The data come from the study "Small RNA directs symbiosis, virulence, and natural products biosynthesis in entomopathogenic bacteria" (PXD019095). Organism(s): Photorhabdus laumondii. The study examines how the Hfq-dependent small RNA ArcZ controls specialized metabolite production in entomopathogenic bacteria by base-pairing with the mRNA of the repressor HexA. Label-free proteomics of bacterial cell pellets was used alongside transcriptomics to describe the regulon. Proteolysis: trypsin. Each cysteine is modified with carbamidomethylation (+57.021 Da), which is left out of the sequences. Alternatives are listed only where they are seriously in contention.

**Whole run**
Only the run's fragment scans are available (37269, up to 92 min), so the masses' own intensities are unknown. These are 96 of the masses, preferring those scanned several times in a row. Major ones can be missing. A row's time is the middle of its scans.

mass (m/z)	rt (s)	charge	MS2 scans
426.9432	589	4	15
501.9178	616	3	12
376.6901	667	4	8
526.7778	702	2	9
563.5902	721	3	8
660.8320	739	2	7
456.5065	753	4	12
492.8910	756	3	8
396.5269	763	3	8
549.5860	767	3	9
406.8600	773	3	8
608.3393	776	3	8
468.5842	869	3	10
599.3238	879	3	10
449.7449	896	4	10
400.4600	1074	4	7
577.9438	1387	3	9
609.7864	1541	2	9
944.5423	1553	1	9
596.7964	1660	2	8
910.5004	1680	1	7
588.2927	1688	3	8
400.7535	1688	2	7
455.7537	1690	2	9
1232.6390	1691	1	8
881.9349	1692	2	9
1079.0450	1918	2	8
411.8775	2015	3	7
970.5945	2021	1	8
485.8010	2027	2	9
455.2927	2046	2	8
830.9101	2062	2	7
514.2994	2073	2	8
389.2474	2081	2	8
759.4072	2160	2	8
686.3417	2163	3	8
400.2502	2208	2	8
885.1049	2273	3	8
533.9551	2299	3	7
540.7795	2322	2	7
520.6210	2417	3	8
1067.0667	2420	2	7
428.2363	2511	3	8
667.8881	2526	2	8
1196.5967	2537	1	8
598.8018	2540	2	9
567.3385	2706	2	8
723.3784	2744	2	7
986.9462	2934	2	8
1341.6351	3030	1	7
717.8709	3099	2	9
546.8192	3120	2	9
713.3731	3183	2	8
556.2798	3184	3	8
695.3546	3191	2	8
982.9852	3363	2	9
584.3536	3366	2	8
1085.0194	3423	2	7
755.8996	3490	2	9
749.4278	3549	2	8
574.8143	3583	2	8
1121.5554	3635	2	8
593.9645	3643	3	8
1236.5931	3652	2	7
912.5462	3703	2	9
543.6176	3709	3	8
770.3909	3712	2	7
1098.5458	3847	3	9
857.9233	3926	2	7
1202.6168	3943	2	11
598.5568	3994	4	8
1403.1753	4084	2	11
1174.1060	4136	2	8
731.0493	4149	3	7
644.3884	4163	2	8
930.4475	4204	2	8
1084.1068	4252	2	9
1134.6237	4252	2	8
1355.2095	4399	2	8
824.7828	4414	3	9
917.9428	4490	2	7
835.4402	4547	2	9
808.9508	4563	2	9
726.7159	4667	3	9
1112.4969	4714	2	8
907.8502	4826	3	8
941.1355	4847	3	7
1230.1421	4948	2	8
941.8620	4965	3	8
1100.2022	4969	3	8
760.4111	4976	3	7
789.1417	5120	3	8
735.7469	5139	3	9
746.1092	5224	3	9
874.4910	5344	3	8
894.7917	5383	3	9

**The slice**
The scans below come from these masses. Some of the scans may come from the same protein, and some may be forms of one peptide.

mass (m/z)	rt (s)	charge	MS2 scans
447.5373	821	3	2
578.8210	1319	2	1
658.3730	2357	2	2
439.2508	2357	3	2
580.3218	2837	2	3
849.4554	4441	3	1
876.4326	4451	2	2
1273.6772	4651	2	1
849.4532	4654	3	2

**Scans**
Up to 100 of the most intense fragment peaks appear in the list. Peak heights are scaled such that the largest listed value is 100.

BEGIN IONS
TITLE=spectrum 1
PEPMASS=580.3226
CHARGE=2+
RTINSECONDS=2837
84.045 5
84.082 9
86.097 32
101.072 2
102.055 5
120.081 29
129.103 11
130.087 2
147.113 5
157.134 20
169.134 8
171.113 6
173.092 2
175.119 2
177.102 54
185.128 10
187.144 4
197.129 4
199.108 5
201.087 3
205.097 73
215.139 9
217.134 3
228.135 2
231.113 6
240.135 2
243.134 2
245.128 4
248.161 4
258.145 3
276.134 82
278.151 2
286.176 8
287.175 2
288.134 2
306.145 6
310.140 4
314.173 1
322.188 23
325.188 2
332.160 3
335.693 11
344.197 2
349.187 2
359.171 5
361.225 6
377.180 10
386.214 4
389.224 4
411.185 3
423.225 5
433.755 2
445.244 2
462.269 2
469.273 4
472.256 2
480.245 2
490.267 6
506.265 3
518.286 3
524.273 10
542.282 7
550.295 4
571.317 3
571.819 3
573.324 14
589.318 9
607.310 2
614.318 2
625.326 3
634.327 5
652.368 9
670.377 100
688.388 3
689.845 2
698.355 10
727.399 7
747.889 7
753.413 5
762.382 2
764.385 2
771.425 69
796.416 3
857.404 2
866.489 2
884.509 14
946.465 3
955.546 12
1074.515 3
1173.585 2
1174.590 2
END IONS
Leading candidate: GFAITPPDLTK, probability 99%
Ion assignments: y1+ at 147.11, y2+ at 248.16, y5+ at 573.32, y6+ at 670.38, y6++ at 335.69, y7+ at 771.43, y7++ at 386.21, y8+ at 884.51, y9+ at 955.55, b2+ at 205.10, b3+ at 276.13, b5+ at 490.27, y1-H2O+ at 129.10, y1-NH3+ at 130.09, y6-H2O+ at 652.37, y7-H2O+ at 753.41, y8-H2O++ at 433.76, y9-H2O++ at 469.27, b5-H2O+ at 472.26, a2+ at 177.10, a5+ at 462.27, parent-H2O++ at 571.32, AI-CO internal at 157.13, TP-CO internal at 171.11, AI internal at 185.13, IT-CO internal at 187.14, IT-H2O internal at 197.13, TP internal at 199.11, IT internal at 215.14, AIT internal at 286.18, PPD internal at 310.14, TPPD internal at 411.19, PPDL internal at 423.23, PPDLT internal at 524.27, imm K-NH3 at 84.08, imm L/I at 86.10, imm F at 120.08, AIT internal iso1 at 287.18, parent-H2O++ iso1 at 571.82

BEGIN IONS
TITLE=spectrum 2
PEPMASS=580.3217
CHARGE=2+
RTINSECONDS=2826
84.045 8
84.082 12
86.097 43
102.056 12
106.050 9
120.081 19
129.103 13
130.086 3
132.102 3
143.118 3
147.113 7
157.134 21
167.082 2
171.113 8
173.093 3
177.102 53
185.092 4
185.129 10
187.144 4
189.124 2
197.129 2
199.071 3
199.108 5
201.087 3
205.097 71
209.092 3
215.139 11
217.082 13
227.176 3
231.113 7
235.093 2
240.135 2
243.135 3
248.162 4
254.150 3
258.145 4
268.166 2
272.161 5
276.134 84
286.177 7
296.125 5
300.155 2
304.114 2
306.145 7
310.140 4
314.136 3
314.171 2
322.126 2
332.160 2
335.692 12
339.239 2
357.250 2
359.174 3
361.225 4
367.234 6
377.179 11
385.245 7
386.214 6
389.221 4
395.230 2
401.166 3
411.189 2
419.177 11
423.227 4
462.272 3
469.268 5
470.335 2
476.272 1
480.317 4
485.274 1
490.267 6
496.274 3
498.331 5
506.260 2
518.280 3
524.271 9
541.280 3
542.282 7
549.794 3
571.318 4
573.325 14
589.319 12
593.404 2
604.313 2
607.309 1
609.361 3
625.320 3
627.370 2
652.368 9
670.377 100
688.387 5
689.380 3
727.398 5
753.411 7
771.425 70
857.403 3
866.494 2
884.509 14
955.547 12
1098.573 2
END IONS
The same precursor as scan 1 and at about the same time. The peaks in common include that scan's y2+, y5+, y6+, y6++, y7+, y7++, y8+ and y9+.
Leading candidate: GFAITPPDLTK, probability 99%
Ion assignments: y1+ at 147.11, y2+ at 248.16, y4+ at 476.27, y5+ at 573.33, y6+ at 670.38, y6++ at 335.69, y7+ at 771.43, y7++ at 386.21, y8+ at 884.51, y9+ at 955.55, b2+ at 205.10, b3+ at 276.13, b4+ at 389.22, b5+ at 490.27, y1-H2O+ at 129.10, y1-NH3+ at 130.09, y6-H2O+ at 652.37, y7-H2O+ at 753.41, y8-H2O+ at 866.49, y9-H2O++ at 469.27, a2+ at 177.10, a4+ at 361.23, a5+ at 462.27, parent-H2O++ at 571.32, AI-CO internal at 157.13, TP-CO internal at 171.11, AI internal at 185.13, IT-CO internal at 187.14, IT-H2O internal at 197.13, TP internal at 199.11, IT internal at 215.14, AIT-H2O internal at 268.17, AIT internal at 286.18, PPD internal at 310.14, TPPD internal at 411.19, PPDL internal at 423.23, PPDLT internal at 524.27, imm K-NH3 at 84.08, imm L/I at 86.10, imm F at 120.08

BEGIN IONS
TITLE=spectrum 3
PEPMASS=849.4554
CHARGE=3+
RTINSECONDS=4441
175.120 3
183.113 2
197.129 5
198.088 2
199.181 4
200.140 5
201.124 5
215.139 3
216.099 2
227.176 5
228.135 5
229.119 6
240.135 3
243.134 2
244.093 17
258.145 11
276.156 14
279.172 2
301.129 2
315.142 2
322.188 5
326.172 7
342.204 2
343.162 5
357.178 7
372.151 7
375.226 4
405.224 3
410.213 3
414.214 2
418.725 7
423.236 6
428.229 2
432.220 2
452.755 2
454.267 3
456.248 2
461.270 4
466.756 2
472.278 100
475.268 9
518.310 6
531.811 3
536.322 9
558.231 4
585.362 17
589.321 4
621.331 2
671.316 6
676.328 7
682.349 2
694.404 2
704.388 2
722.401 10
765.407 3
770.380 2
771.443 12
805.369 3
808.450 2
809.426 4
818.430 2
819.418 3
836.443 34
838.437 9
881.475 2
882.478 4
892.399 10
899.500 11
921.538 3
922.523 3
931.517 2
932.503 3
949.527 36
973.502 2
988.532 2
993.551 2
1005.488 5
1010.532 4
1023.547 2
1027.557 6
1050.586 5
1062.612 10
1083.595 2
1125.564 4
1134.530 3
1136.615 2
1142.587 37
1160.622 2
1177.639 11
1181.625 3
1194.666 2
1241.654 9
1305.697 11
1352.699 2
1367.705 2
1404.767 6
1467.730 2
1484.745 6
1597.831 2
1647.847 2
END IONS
Leading candidate: AIHTLWNILDQVDQQWLPVEK, probability 99%
Ion assignments: y2+ at 276.16, y3+ at 375.23, y4+ at 472.28, y5+ at 585.36, y6+ at 771.44, y7+ at 899.50, y8+ at 1027.56, y9+ at 1142.59, y10+ at 1241.65, y10++ at 621.33, y12+ at 1484.75, y13+ at 1597.83, y19++ at 1181.63, b3+ at 322.19, b4+ at 423.24, b5+ at 536.32, b6+ at 722.40, b7+ at 836.44, b7++ at 418.73, b8+ at 949.53, b8++ at 475.27, b9+ at 1062.61, b9++ at 531.81, b10+ at 1177.64, b10++ at 589.32, b11+ at 1305.70, b12+ at 1404.77, b14+ at 1647.85, y2-H2O+ at 258.15, y4-H2O+ at 454.27, y7-NH3+ at 882.48, y8-NH3+ at 1010.53, y9-NH3+ at 1125.56, y11-NH3+ at 1352.70, b4-H2O+ at 405.22, b5-H2O+ at 518.31, b6-H2O+ at 704.39, b7-H2O+ at 818.43, b7-NH3+ at 819.42, b7-NH3++ at 410.21, b8-H2O+ at 931.52, b8-NH3+ at 932.50, b8-NH3++ at 466.76, b10-NH3+ at 1160.62, a6+ at 694.40, a7+ at 808.45, a8+ at 921.54, PV internal at 197.13, IL-CO internal at 199.18, NI-CO internal at 200.14, LD-CO internal at 201.12, TL internal at 215.14, DQ-CO internal at 216.10, IL internal at 227.18, NI internal at 228.14, LD internal at 229.12, DQ internal at 244.09, WN internal at 301.13, QW internal at 315.14, PVE internal at 326.17, ILD internal at 342.20, DQV internal at 343.16, LDQ internal at 357.18, DQQ internal at 372.15, LWN internal at 414.21, QWL internal at 428.23, NILD internal at 456.25, DQQW internal at 558.23

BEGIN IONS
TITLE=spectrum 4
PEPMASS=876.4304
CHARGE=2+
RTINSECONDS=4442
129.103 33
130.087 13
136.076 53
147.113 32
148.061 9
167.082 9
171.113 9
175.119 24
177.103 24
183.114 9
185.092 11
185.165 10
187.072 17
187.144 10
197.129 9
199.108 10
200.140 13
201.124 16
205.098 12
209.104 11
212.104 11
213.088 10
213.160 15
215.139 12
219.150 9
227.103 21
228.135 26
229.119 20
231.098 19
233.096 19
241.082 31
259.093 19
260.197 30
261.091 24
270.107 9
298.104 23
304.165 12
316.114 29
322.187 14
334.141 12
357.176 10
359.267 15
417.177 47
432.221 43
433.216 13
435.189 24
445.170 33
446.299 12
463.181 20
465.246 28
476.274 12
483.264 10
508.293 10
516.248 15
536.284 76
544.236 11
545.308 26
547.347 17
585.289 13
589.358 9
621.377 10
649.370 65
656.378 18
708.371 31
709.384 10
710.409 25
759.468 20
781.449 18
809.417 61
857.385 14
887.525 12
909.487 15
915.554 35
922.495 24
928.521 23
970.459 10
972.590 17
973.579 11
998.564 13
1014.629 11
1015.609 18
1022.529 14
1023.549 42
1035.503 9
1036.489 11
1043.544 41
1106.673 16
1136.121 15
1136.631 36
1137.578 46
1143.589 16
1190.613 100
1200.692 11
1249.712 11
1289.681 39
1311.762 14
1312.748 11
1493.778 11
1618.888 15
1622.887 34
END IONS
Leading candidate: EEGFVFDFAYTSVLK, probability 99%
Ion assignments: y1+ at 147.11, y2+ at 260.20, y3+ at 359.27, y4+ at 446.30, y5+ at 547.35, y6+ at 710.41, y7+ at 781.45, y8+ at 928.52, y9+ at 1043.54, y10+ at 1190.61, y11+ at 1289.68, y13+ at 1493.78, b2+ at 259.09, b3+ at 316.11, b4+ at 463.18, y1-H2O+ at 129.10, y1-NH3+ at 130.09, b2-H2O+ at 241.08, b3-H2O+ at 298.10, b4-H2O+ at 445.17, b5-H2O+ at 544.24, a2+ at 231.10, a4+ at 435.19, GFV internal at 304.17, EGF internal at 334.14, EGFV internal at 433.22, imm Y at 136.08

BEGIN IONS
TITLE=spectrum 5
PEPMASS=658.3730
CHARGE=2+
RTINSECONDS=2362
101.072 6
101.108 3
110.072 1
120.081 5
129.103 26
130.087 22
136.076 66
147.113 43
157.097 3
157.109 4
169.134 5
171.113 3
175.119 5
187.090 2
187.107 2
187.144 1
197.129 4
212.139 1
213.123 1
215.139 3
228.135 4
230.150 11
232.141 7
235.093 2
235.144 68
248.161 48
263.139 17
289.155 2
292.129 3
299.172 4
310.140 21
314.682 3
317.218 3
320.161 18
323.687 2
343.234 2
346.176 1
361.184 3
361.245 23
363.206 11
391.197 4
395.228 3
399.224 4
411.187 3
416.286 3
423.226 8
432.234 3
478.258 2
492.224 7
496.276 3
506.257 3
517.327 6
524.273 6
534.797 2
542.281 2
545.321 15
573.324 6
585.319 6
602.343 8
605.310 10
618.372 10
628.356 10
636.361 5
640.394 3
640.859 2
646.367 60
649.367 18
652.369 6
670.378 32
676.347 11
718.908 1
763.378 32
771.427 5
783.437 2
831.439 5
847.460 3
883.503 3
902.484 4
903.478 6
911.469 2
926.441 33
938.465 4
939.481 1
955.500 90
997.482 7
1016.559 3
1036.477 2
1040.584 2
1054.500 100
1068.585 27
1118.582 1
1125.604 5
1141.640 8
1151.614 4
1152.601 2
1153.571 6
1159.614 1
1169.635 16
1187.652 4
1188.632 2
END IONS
Against scan 1, this peptide measures about 156.10 Da heavier. The peaks in common include that scan's y1+, y2+, y5+, y6+ and y7+. Shifted by that mass: that scan's b3+ to 432.23 (b4+ here), b5+ to 646.37 (b6+ here).
Leading candidate: RGFAITPPDLTK, probability 99%
Ion assignments: y1+ at 147.11, y2+ at 248.16, y3+ at 361.25, y5+ at 573.32, y6+ at 670.38, y7+ at 771.43, b4+ at 432.23, b5+ at 545.32, b6+ at 646.37, b6++ at 323.69, b9+ at 955.50, b9++ at 478.26, b10+ at 1068.59, b10++ at 534.80, b11+ at 1169.64, b11++ at 585.32, y1-H2O+ at 129.10, y1-NH3+ at 130.09, y2-H2O+ at 230.15, y3-H2O+ at 343.23, y6-H2O+ at 652.37, b6-H2O+ at 628.36, b6-H2O++ at 314.68, b7-H2O++ at 363.21, b9-NH3+ at 938.47, b11-H2O+ at 1151.61, b11-NH3+ at 1152.60, a5+ at 517.33, a6+ at 618.37, a10+ at 1040.58, a11+ at 1141.64, parent-H2O++ at 649.37, IT-CO internal at 187.14, IT-H2O internal at 197.13, IT internal at 215.14, PPD internal at 310.14, TPPD internal at 411.19, PPDL internal at 423.23, PPDLT internal at 524.27, imm K at 101.11, imm F at 120.08, b9-NH3+ iso1 at 939.48
Likely interfering peptide: YVGAYSALMEGR (2+), giving y1+ at 175.12, y2+ at 232.14, b2+ at 263.14, b3+ at 320.16, y3+ at 361.18, b4+ at 391.20, y4+ at 492.22, y5+ at 605.31, y6+ at 676.35, y7+ at 763.38, y8+ at 926.44, y9+ at 997.48, y10+ at 1054.50, y11+ at 1153.57

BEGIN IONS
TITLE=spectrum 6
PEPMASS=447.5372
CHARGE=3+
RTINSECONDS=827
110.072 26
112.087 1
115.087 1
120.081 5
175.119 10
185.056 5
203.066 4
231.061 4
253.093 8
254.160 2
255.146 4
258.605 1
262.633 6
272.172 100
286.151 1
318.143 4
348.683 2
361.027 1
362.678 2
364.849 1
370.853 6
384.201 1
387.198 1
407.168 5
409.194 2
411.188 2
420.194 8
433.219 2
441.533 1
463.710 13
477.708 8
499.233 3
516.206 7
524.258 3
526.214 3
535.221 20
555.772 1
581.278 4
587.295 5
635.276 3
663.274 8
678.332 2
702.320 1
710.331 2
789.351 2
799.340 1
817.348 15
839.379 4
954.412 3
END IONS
Leading candidate: DDERFPGHDPR, probability 99%
Ion assignments: y1+ at 175.12, y2+ at 272.17, y3+ at 387.20, y4+ at 524.26, y4++ at 262.63, y5+ at 581.28, y6+ at 678.33, y9++ at 555.77, y9+++ at 370.85, y10+++ at 409.19, b2+ at 231.06, b4+ at 516.21, b4++ at 258.61, b5+ at 663.27, b7+ at 817.35, b8+ at 954.41, b8++ at 477.71, b9++ at 535.22, y2-H2O+ at 254.16, y2-NH3+ at 255.15, b7-H2O+ at 799.34, b9-H2O++ at 526.21, a2+ at 203.07, a5+ at 635.28, a7+ at 789.35, parent-H2O+++ at 441.53, HD internal at 253.09, ER internal at 286.15, PGHD internal at 407.17, ERF internal at 433.22, imm H at 110.07, imm R-NH3 at 112.09, imm F at 120.08

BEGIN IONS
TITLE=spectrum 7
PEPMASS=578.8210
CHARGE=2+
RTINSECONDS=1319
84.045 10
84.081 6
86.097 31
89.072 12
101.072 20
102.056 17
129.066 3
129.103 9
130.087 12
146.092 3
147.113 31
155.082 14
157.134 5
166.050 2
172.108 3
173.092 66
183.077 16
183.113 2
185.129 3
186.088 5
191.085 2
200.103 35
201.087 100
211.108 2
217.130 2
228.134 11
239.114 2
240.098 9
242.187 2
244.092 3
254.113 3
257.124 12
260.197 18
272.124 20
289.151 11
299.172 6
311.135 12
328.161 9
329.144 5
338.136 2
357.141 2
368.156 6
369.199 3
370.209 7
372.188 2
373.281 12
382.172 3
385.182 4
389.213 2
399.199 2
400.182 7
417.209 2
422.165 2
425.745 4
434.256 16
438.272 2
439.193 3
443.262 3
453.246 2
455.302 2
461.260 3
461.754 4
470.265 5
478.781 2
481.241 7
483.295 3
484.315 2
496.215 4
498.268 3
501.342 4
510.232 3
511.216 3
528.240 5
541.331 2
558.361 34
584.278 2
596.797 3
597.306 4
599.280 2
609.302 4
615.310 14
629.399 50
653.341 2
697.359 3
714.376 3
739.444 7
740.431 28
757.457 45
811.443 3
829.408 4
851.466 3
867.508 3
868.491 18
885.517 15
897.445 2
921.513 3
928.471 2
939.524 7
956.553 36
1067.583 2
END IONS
Leading candidate: AEAQQAGQLLK, probability 99%
Ion assignments: y1+ at 147.11, y2+ at 260.20, y3+ at 373.28, y4+ at 501.34, y5+ at 558.36, y6+ at 629.40, y7+ at 757.46, y8+ at 885.52, y8++ at 443.26, y9+ at 956.55, y9++ at 478.78, b2+ at 201.09, b3+ at 272.12, b4+ at 400.18, b5+ at 528.24, b6+ at 599.28, b9+ at 897.45, y1-H2O+ at 129.10, y1-NH3+ at 130.09, y2-H2O+ at 242.19, y4-NH3+ at 484.32, y5-NH3+ at 541.33, y7-NH3+ at 740.43, y8-NH3+ at 868.49, y9-NH3+ at 939.52, y9-NH3++ at 470.27, y10-H2O+ at 1067.58, b2-H2O+ at 183.08, b3-H2O+ at 254.11, b4-H2O+ at 382.17, b5-H2O+ at 510.23, b5-NH3+ at 511.22, a2+ at 173.09, a4+ at 372.19, AG internal at 129.07, AQ-CO internal at 172.11, GQ internal at 186.09, AQ internal at 200.10, QQ internal at 257.12, GQL internal at 299.17, EAQ-H2O internal at 311.14, AQQ internal at 328.16, EAQ internal at 329.14, AGQL internal at 370.21, QQAG internal at 385.18, AQQA internal at 399.20, imm E-H2O at 84.05, imm K-NH3 at 84.08, imm L/I at 86.10, imm Q at 101.07, imm E at 102.06
Likely interfering peptide: INVDVPENQK (2+), giving b2+ at 228.13, y3+ at 389.21, y5+ at 615.31, y6+ at 714.38, y7+ at 829.41, y8+ at 928.47

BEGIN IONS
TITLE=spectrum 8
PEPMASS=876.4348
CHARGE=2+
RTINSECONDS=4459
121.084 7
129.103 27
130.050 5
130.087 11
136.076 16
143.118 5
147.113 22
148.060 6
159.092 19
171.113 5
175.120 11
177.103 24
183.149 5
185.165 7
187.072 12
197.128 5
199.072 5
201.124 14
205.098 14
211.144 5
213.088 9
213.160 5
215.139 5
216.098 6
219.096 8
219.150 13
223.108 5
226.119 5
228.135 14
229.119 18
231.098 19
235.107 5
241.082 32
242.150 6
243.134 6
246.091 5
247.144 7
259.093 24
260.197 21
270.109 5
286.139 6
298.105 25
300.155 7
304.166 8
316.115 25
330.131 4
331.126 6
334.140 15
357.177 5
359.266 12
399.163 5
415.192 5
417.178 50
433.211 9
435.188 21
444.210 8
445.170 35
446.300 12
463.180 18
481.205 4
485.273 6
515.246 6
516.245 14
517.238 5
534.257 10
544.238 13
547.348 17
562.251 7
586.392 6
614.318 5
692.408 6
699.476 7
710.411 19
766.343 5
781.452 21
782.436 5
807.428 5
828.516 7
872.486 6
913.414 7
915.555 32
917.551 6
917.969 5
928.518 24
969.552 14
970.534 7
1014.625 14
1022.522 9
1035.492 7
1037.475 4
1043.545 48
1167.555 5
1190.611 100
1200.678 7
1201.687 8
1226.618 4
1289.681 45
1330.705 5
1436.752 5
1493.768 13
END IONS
Same precursor as scan 4 and at about the same time. Shared peaks include scan 4's y5+, y6+, y7+, y8+, y9+, y10+, y11+ and y13+.
Leading candidate: EEGFVFDFAYTSVLK, probability 99%
Ion assignments: y1+ at 147.11, y2+ at 260.20, y3+ at 359.27, y4+ at 446.30, y5+ at 547.35, y6+ at 710.41, y7+ at 781.45, y8+ at 928.52, y9+ at 1043.55, y10+ at 1190.61, y11+ at 1289.68, y12+ at 1436.75, y13+ at 1493.77, b2+ at 259.09, b3+ at 316.12, b4+ at 463.18, b5+ at 562.25, y1-H2O+ at 129.10, y1-NH3+ at 130.09, b2-H2O+ at 241.08, b3-H2O+ at 298.11, b4-H2O+ at 445.17, b5-H2O+ at 544.24, a2+ at 231.10, a4+ at 435.19, a5+ at 534.26, GF-CO internal at 177.10, VL-CO internal at 185.17, EG internal at 187.07, GF internal at 205.10, VL internal at 213.16, FV-CO internal at 219.15, AY internal at 235.11, FV internal at 247.14, GFV internal at 304.17, EGF internal at 334.14, EGFV internal at 433.21, FDFA internal at 481.21, imm Y at 136.08

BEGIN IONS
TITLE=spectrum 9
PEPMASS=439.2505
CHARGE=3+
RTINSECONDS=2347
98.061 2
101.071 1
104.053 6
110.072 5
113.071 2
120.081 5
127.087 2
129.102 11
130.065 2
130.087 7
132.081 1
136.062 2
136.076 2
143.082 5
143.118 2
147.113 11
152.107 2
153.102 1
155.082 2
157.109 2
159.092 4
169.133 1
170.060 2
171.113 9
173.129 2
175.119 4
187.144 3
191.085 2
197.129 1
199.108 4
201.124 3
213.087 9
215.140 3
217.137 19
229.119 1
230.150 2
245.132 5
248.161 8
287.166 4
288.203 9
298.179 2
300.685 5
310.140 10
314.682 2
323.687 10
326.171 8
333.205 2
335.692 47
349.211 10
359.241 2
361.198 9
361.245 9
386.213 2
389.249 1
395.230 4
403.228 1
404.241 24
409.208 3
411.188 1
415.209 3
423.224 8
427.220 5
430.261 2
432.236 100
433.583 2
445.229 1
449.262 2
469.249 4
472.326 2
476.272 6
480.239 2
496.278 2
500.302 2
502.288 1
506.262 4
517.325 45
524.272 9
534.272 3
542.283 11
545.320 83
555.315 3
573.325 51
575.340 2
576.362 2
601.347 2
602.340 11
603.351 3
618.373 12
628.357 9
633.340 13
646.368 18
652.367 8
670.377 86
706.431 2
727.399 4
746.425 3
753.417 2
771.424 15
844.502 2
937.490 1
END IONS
The same neutral mass as scan 5, at another charge and at about the same time. The peaks in common include that scan's b6+, b6++, y1+, y2+, y3+, y5+, y6+ and y7+.
Leading candidate: RGFAITPPDLTK, probability 99%
Ion assignments: y1+ at 147.11, y2+ at 248.16, y3+ at 361.25, y4+ at 476.27, y5+ at 573.33, y5++ at 287.17, y6+ at 670.38, y6++ at 335.69, y7+ at 771.42, y7++ at 386.21, b3+ at 361.20, b4+ at 432.24, b5+ at 545.32, b6+ at 646.37, b6++ at 323.69, y1-H2O+ at 129.10, y1-NH3+ at 130.09, y2-H2O+ at 230.15, y5-H2O+ at 555.32, y6-H2O+ at 652.37, y7-H2O+ at 753.42, b4-NH3+ at 415.21, b6-H2O+ at 628.36, b6-H2O++ at 314.68, b9-H2O+ at 937.49, b9-H2O++ at 469.25, a3+ at 333.21, a4+ at 404.24, a5+ at 517.33, a6+ at 618.37, TP-CO internal at 171.11, IT-CO internal at 187.14, IT-H2O internal at 197.13, TP internal at 199.11, DL-CO internal at 201.12, PD internal at 213.09, IT internal at 215.14, DL internal at 229.12, PPD internal at 310.14, PDL internal at 326.17, TPPD internal at 411.19, PPDL internal at 423.22, PDLT internal at 427.22, PPDLT internal at 524.27, imm F at 120.08
Likely interfering peptide: MIVMDIR (2+), giving y1+ at 175.12, b2+ at 245.13, y2+ at 288.20, y3+ at 403.23, y4+ at 534.27, y5+ at 633.34, y6+ at 746.43

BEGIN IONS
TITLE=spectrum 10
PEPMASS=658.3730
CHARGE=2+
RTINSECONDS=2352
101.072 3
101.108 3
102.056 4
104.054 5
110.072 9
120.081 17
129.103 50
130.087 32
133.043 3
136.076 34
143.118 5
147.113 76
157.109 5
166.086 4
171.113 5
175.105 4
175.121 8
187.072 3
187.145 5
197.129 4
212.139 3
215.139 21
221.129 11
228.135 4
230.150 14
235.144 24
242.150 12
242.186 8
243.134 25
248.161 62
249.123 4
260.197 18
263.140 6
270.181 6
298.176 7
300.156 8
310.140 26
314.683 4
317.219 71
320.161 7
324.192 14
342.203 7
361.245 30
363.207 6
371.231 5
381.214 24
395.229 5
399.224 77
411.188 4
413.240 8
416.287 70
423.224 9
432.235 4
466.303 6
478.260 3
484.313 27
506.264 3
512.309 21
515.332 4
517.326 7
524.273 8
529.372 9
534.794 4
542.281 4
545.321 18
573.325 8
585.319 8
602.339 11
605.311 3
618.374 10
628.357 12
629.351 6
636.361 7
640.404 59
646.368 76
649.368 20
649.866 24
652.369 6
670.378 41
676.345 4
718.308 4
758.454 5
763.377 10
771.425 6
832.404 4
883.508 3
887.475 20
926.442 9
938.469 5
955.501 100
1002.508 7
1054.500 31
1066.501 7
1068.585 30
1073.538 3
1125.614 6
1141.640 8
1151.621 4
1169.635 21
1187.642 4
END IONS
Same precursor as scan 5 and at about the same time. Shared peaks include scan 5's b11+, b11++, y1+, y2+, y3+, y5+, y6+ and y7+.
Leading candidate: RGFAITPPDLTK, probability 99%
Ion assignments: y1+ at 147.11, y2+ at 248.16, y3+ at 361.25, y5+ at 573.33, y6+ at 670.38, y7+ at 771.43, b4+ at 432.24, b5+ at 545.32, b6+ at 646.37, b9+ at 955.50, b10+ at 1068.59, b10++ at 534.79, b11+ at 1169.64, b11++ at 585.32, y1-H2O+ at 129.10, y1-NH3+ at 130.09, y2-H2O+ at 230.15, y6-H2O+ at 652.37, b6-H2O+ at 628.36, b6-H2O++ at 314.68, b7-H2O++ at 363.21, b9-NH3+ at 938.47, b11-H2O+ at 1151.62, a5+ at 517.33, a6+ at 618.37, a11+ at 1141.64, parent-H2O++ at 649.37, IT-CO internal at 187.15, IT-H2O internal at 197.13, IT internal at 215.14, PPD internal at 310.14, TPPD internal at 411.19, PPDL internal at 423.22, PPDLT internal at 524.27, imm K at 101.11, imm F at 120.08, b6-H2O+ iso1 at 629.35, parent-H2O++ iso1 at 649.87
Likely interfering peptide: YVGAYSALMEGR (2+), giving y1+ at 175.12, b2+ at 263.14, b3+ at 320.16, y5+ at 605.31, y6+ at 676.35, y7+ at 763.38, y8+ at 926.44, y10+ at 1054.50

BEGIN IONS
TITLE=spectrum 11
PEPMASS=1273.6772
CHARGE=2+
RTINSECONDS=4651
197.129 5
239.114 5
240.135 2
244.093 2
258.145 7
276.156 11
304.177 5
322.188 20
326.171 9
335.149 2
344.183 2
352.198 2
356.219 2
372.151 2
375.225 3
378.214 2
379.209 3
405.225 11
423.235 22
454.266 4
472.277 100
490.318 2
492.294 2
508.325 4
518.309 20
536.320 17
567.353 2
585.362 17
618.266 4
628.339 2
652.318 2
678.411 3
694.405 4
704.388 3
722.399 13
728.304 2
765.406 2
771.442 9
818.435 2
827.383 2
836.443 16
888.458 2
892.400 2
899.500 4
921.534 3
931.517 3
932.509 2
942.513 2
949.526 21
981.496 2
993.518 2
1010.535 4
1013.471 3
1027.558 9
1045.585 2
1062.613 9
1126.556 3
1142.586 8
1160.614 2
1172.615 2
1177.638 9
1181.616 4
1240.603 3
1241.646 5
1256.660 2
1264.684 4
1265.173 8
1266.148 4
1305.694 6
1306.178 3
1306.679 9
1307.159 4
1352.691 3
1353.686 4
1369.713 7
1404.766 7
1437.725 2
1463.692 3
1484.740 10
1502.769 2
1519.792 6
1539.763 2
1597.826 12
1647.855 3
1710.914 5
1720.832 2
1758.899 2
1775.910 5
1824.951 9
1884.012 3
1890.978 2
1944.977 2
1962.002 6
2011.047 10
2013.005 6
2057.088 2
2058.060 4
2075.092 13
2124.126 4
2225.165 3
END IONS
Same neutral mass as scan 3, at another charge, but 4 min later. Recurring here: scan 3's y6+, y7+, y8+, y9+, y10+, y12+, y13+ and y19++.
Leading candidate: AIHTLWNILDQVDQQWLPVEK, probability 99%
Ion assignments: y2+ at 276.16, y3+ at 375.23, y4+ at 472.28, y5+ at 585.36, y6+ at 771.44, y7+ at 899.50, y8+ at 1027.56, y9+ at 1142.59, y10+ at 1241.65, y11+ at 1369.71, y12+ at 1484.74, y13+ at 1597.83, y14+ at 1710.91, y15+ at 1824.95, y16+ at 2011.05, y17+ at 2124.13, y18+ at 2225.17, y19++ at 1181.62, b3+ at 322.19, b4+ at 423.24, b5+ at 536.32, b6+ at 722.40, b7+ at 836.44, b8+ at 949.53, b9+ at 1062.61, b10+ at 1177.64, b11+ at 1305.69, b12+ at 1404.77, b13+ at 1519.79, b14+ at 1647.86, b15+ at 1775.91, b15++ at 888.46, b16+ at 1962.00, b16++ at 981.50, y2-H2O+ at 258.15, y4-H2O+ at 454.27, y5-H2O+ at 567.35, y8-NH3+ at 1010.54, y11-NH3+ at 1352.69, y19-H2O++ at 1172.62, b3-H2O+ at 304.18, b4-H2O+ at 405.23, b5-H2O+ at 518.31, b6-H2O+ at 704.39, b7-H2O+ at 818.44, b8-H2O+ at 931.52, b9-NH3+ at 1045.59, b10-NH3+ at 1160.61, b13-NH3+ at 1502.77, b16-NH3+ at 1944.98, b17-NH3+ at 2058.06, a5+ at 508.33, a6+ at 694.41, a8+ at 921.53, parent-NH3++ at 1265.17, PV internal at 197.13, HT internal at 239.11, DQ internal at 244.09, PVE internal at 326.17, IHT internal at 352.20, DQQ internal at 372.15, b8-H2O+ iso1 at 932.51, b11+ iso1 at 1306.68, y11-NH3+ iso1 at 1353.69

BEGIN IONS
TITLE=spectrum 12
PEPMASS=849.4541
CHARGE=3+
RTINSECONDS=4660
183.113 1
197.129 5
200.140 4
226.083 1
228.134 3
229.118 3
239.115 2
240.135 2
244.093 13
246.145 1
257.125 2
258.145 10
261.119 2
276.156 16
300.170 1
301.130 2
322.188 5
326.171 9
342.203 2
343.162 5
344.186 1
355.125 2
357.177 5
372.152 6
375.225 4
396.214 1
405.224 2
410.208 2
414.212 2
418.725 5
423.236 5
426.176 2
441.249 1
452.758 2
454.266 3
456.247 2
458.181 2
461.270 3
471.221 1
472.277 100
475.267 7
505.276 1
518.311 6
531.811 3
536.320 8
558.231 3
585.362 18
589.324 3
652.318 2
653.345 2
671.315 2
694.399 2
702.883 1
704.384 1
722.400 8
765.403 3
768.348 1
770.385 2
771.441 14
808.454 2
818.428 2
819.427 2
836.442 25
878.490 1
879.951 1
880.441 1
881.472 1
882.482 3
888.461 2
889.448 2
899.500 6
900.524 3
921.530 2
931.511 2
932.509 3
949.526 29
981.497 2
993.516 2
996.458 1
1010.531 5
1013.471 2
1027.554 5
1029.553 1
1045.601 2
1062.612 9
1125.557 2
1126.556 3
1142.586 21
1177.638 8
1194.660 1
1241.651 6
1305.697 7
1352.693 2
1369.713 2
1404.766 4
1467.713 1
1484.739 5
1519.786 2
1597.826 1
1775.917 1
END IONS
The same neutral mass as scan 11, at another charge and at about the same time. Recurring here: scan 11's y6+, y7+, y8+, y9+, y10+, y11+, y12+ and y13+.
Leading candidate: AIHTLWNILDQVDQQWLPVEK, probability 99%
Ion assignments: y2+ at 276.16, y3+ at 375.23, y4+ at 472.28, y5+ at 585.36, y6+ at 771.44, y7+ at 899.50, y8+ at 1027.55, y9+ at 1142.59, y10+ at 1241.65, y11+ at 1369.71, y12+ at 1484.74, y13+ at 1597.83, b3+ at 322.19, b4+ at 423.24, b5+ at 536.32, b6+ at 722.40, b7+ at 836.44, b7++ at 418.73, b8+ at 949.53, b8++ at 475.27, b9+ at 1062.61, b9++ at 531.81, b10+ at 1177.64, b10++ at 589.32, b11+ at 1305.70, b12+ at 1404.77, b12++ at 702.88, b13+ at 1519.79, b15+ at 1775.92, b15++ at 888.46, b16++ at 981.50, y2-H2O+ at 258.15, y4-H2O+ at 454.27, y7-H2O++ at 441.25, y8-NH3+ at 1010.53, y8-H2O++ at 505.28, y9-NH3+ at 1125.56, y11-NH3+ at 1352.69, y12-NH3+ at 1467.71, b4-H2O+ at 405.22, b5-H2O+ at 518.31, b6-H2O+ at 704.38, b7-H2O+ at 818.43, b7-NH3++ at 410.21, b8-H2O+ at 931.51, b8-NH3+ at 932.51, b15-NH3++ at 879.95, a6+ at 694.40, a7+ at 808.45, a8+ at 921.53, PV internal at 197.13, NI-CO internal at 200.14, NI internal at 228.13, LD internal at 229.12, HT internal at 239.12, DQ internal at 244.09, QQ internal at 257.13, LW internal at 300.17, WN internal at 301.13, PVE internal at 326.17, ILD internal at 342.20, DQV internal at 343.16, LDQ internal at 357.18, DQQ internal at 372.15, LWN internal at 414.21, NILD internal at 456.25, QVDQ internal at 471.22, DQQW internal at 558.23, b15-NH3++ iso1 at 880.44, y9-NH3+ iso1 at 1126.56

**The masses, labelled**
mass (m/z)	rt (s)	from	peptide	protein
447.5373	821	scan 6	DDERFPGHDPR	gpmA
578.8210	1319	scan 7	AEAQQAGQLLK	gpmA
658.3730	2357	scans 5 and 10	RGFAITPPDLTK	gpmA
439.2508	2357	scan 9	RGFAITPPDLTK	gpmA
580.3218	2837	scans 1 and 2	GFAITPPDLTK	gpmA
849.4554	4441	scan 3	AIHTLWNILDQVDQQWLPVEK	gpmA
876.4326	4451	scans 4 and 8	EEGFVFDFAYTSVLK	gpmA
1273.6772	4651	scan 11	AIHTLWNILDQVDQQWLPVEK	gpmA
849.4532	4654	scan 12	AIHTLWNILDQVDQQWLPVEK	gpmA

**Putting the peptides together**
- Scans 1, 2, 3, 4, 5, 6, 7, 8, 9, 10, 11 and 12: 6 peptides of 2,3-bisphosphoglycerate-dependent phosphoglycerate mutase (gpmA, Q7N6S0). These scans cover residues 36-61, 63-83 and 117-139 of its 250 residues.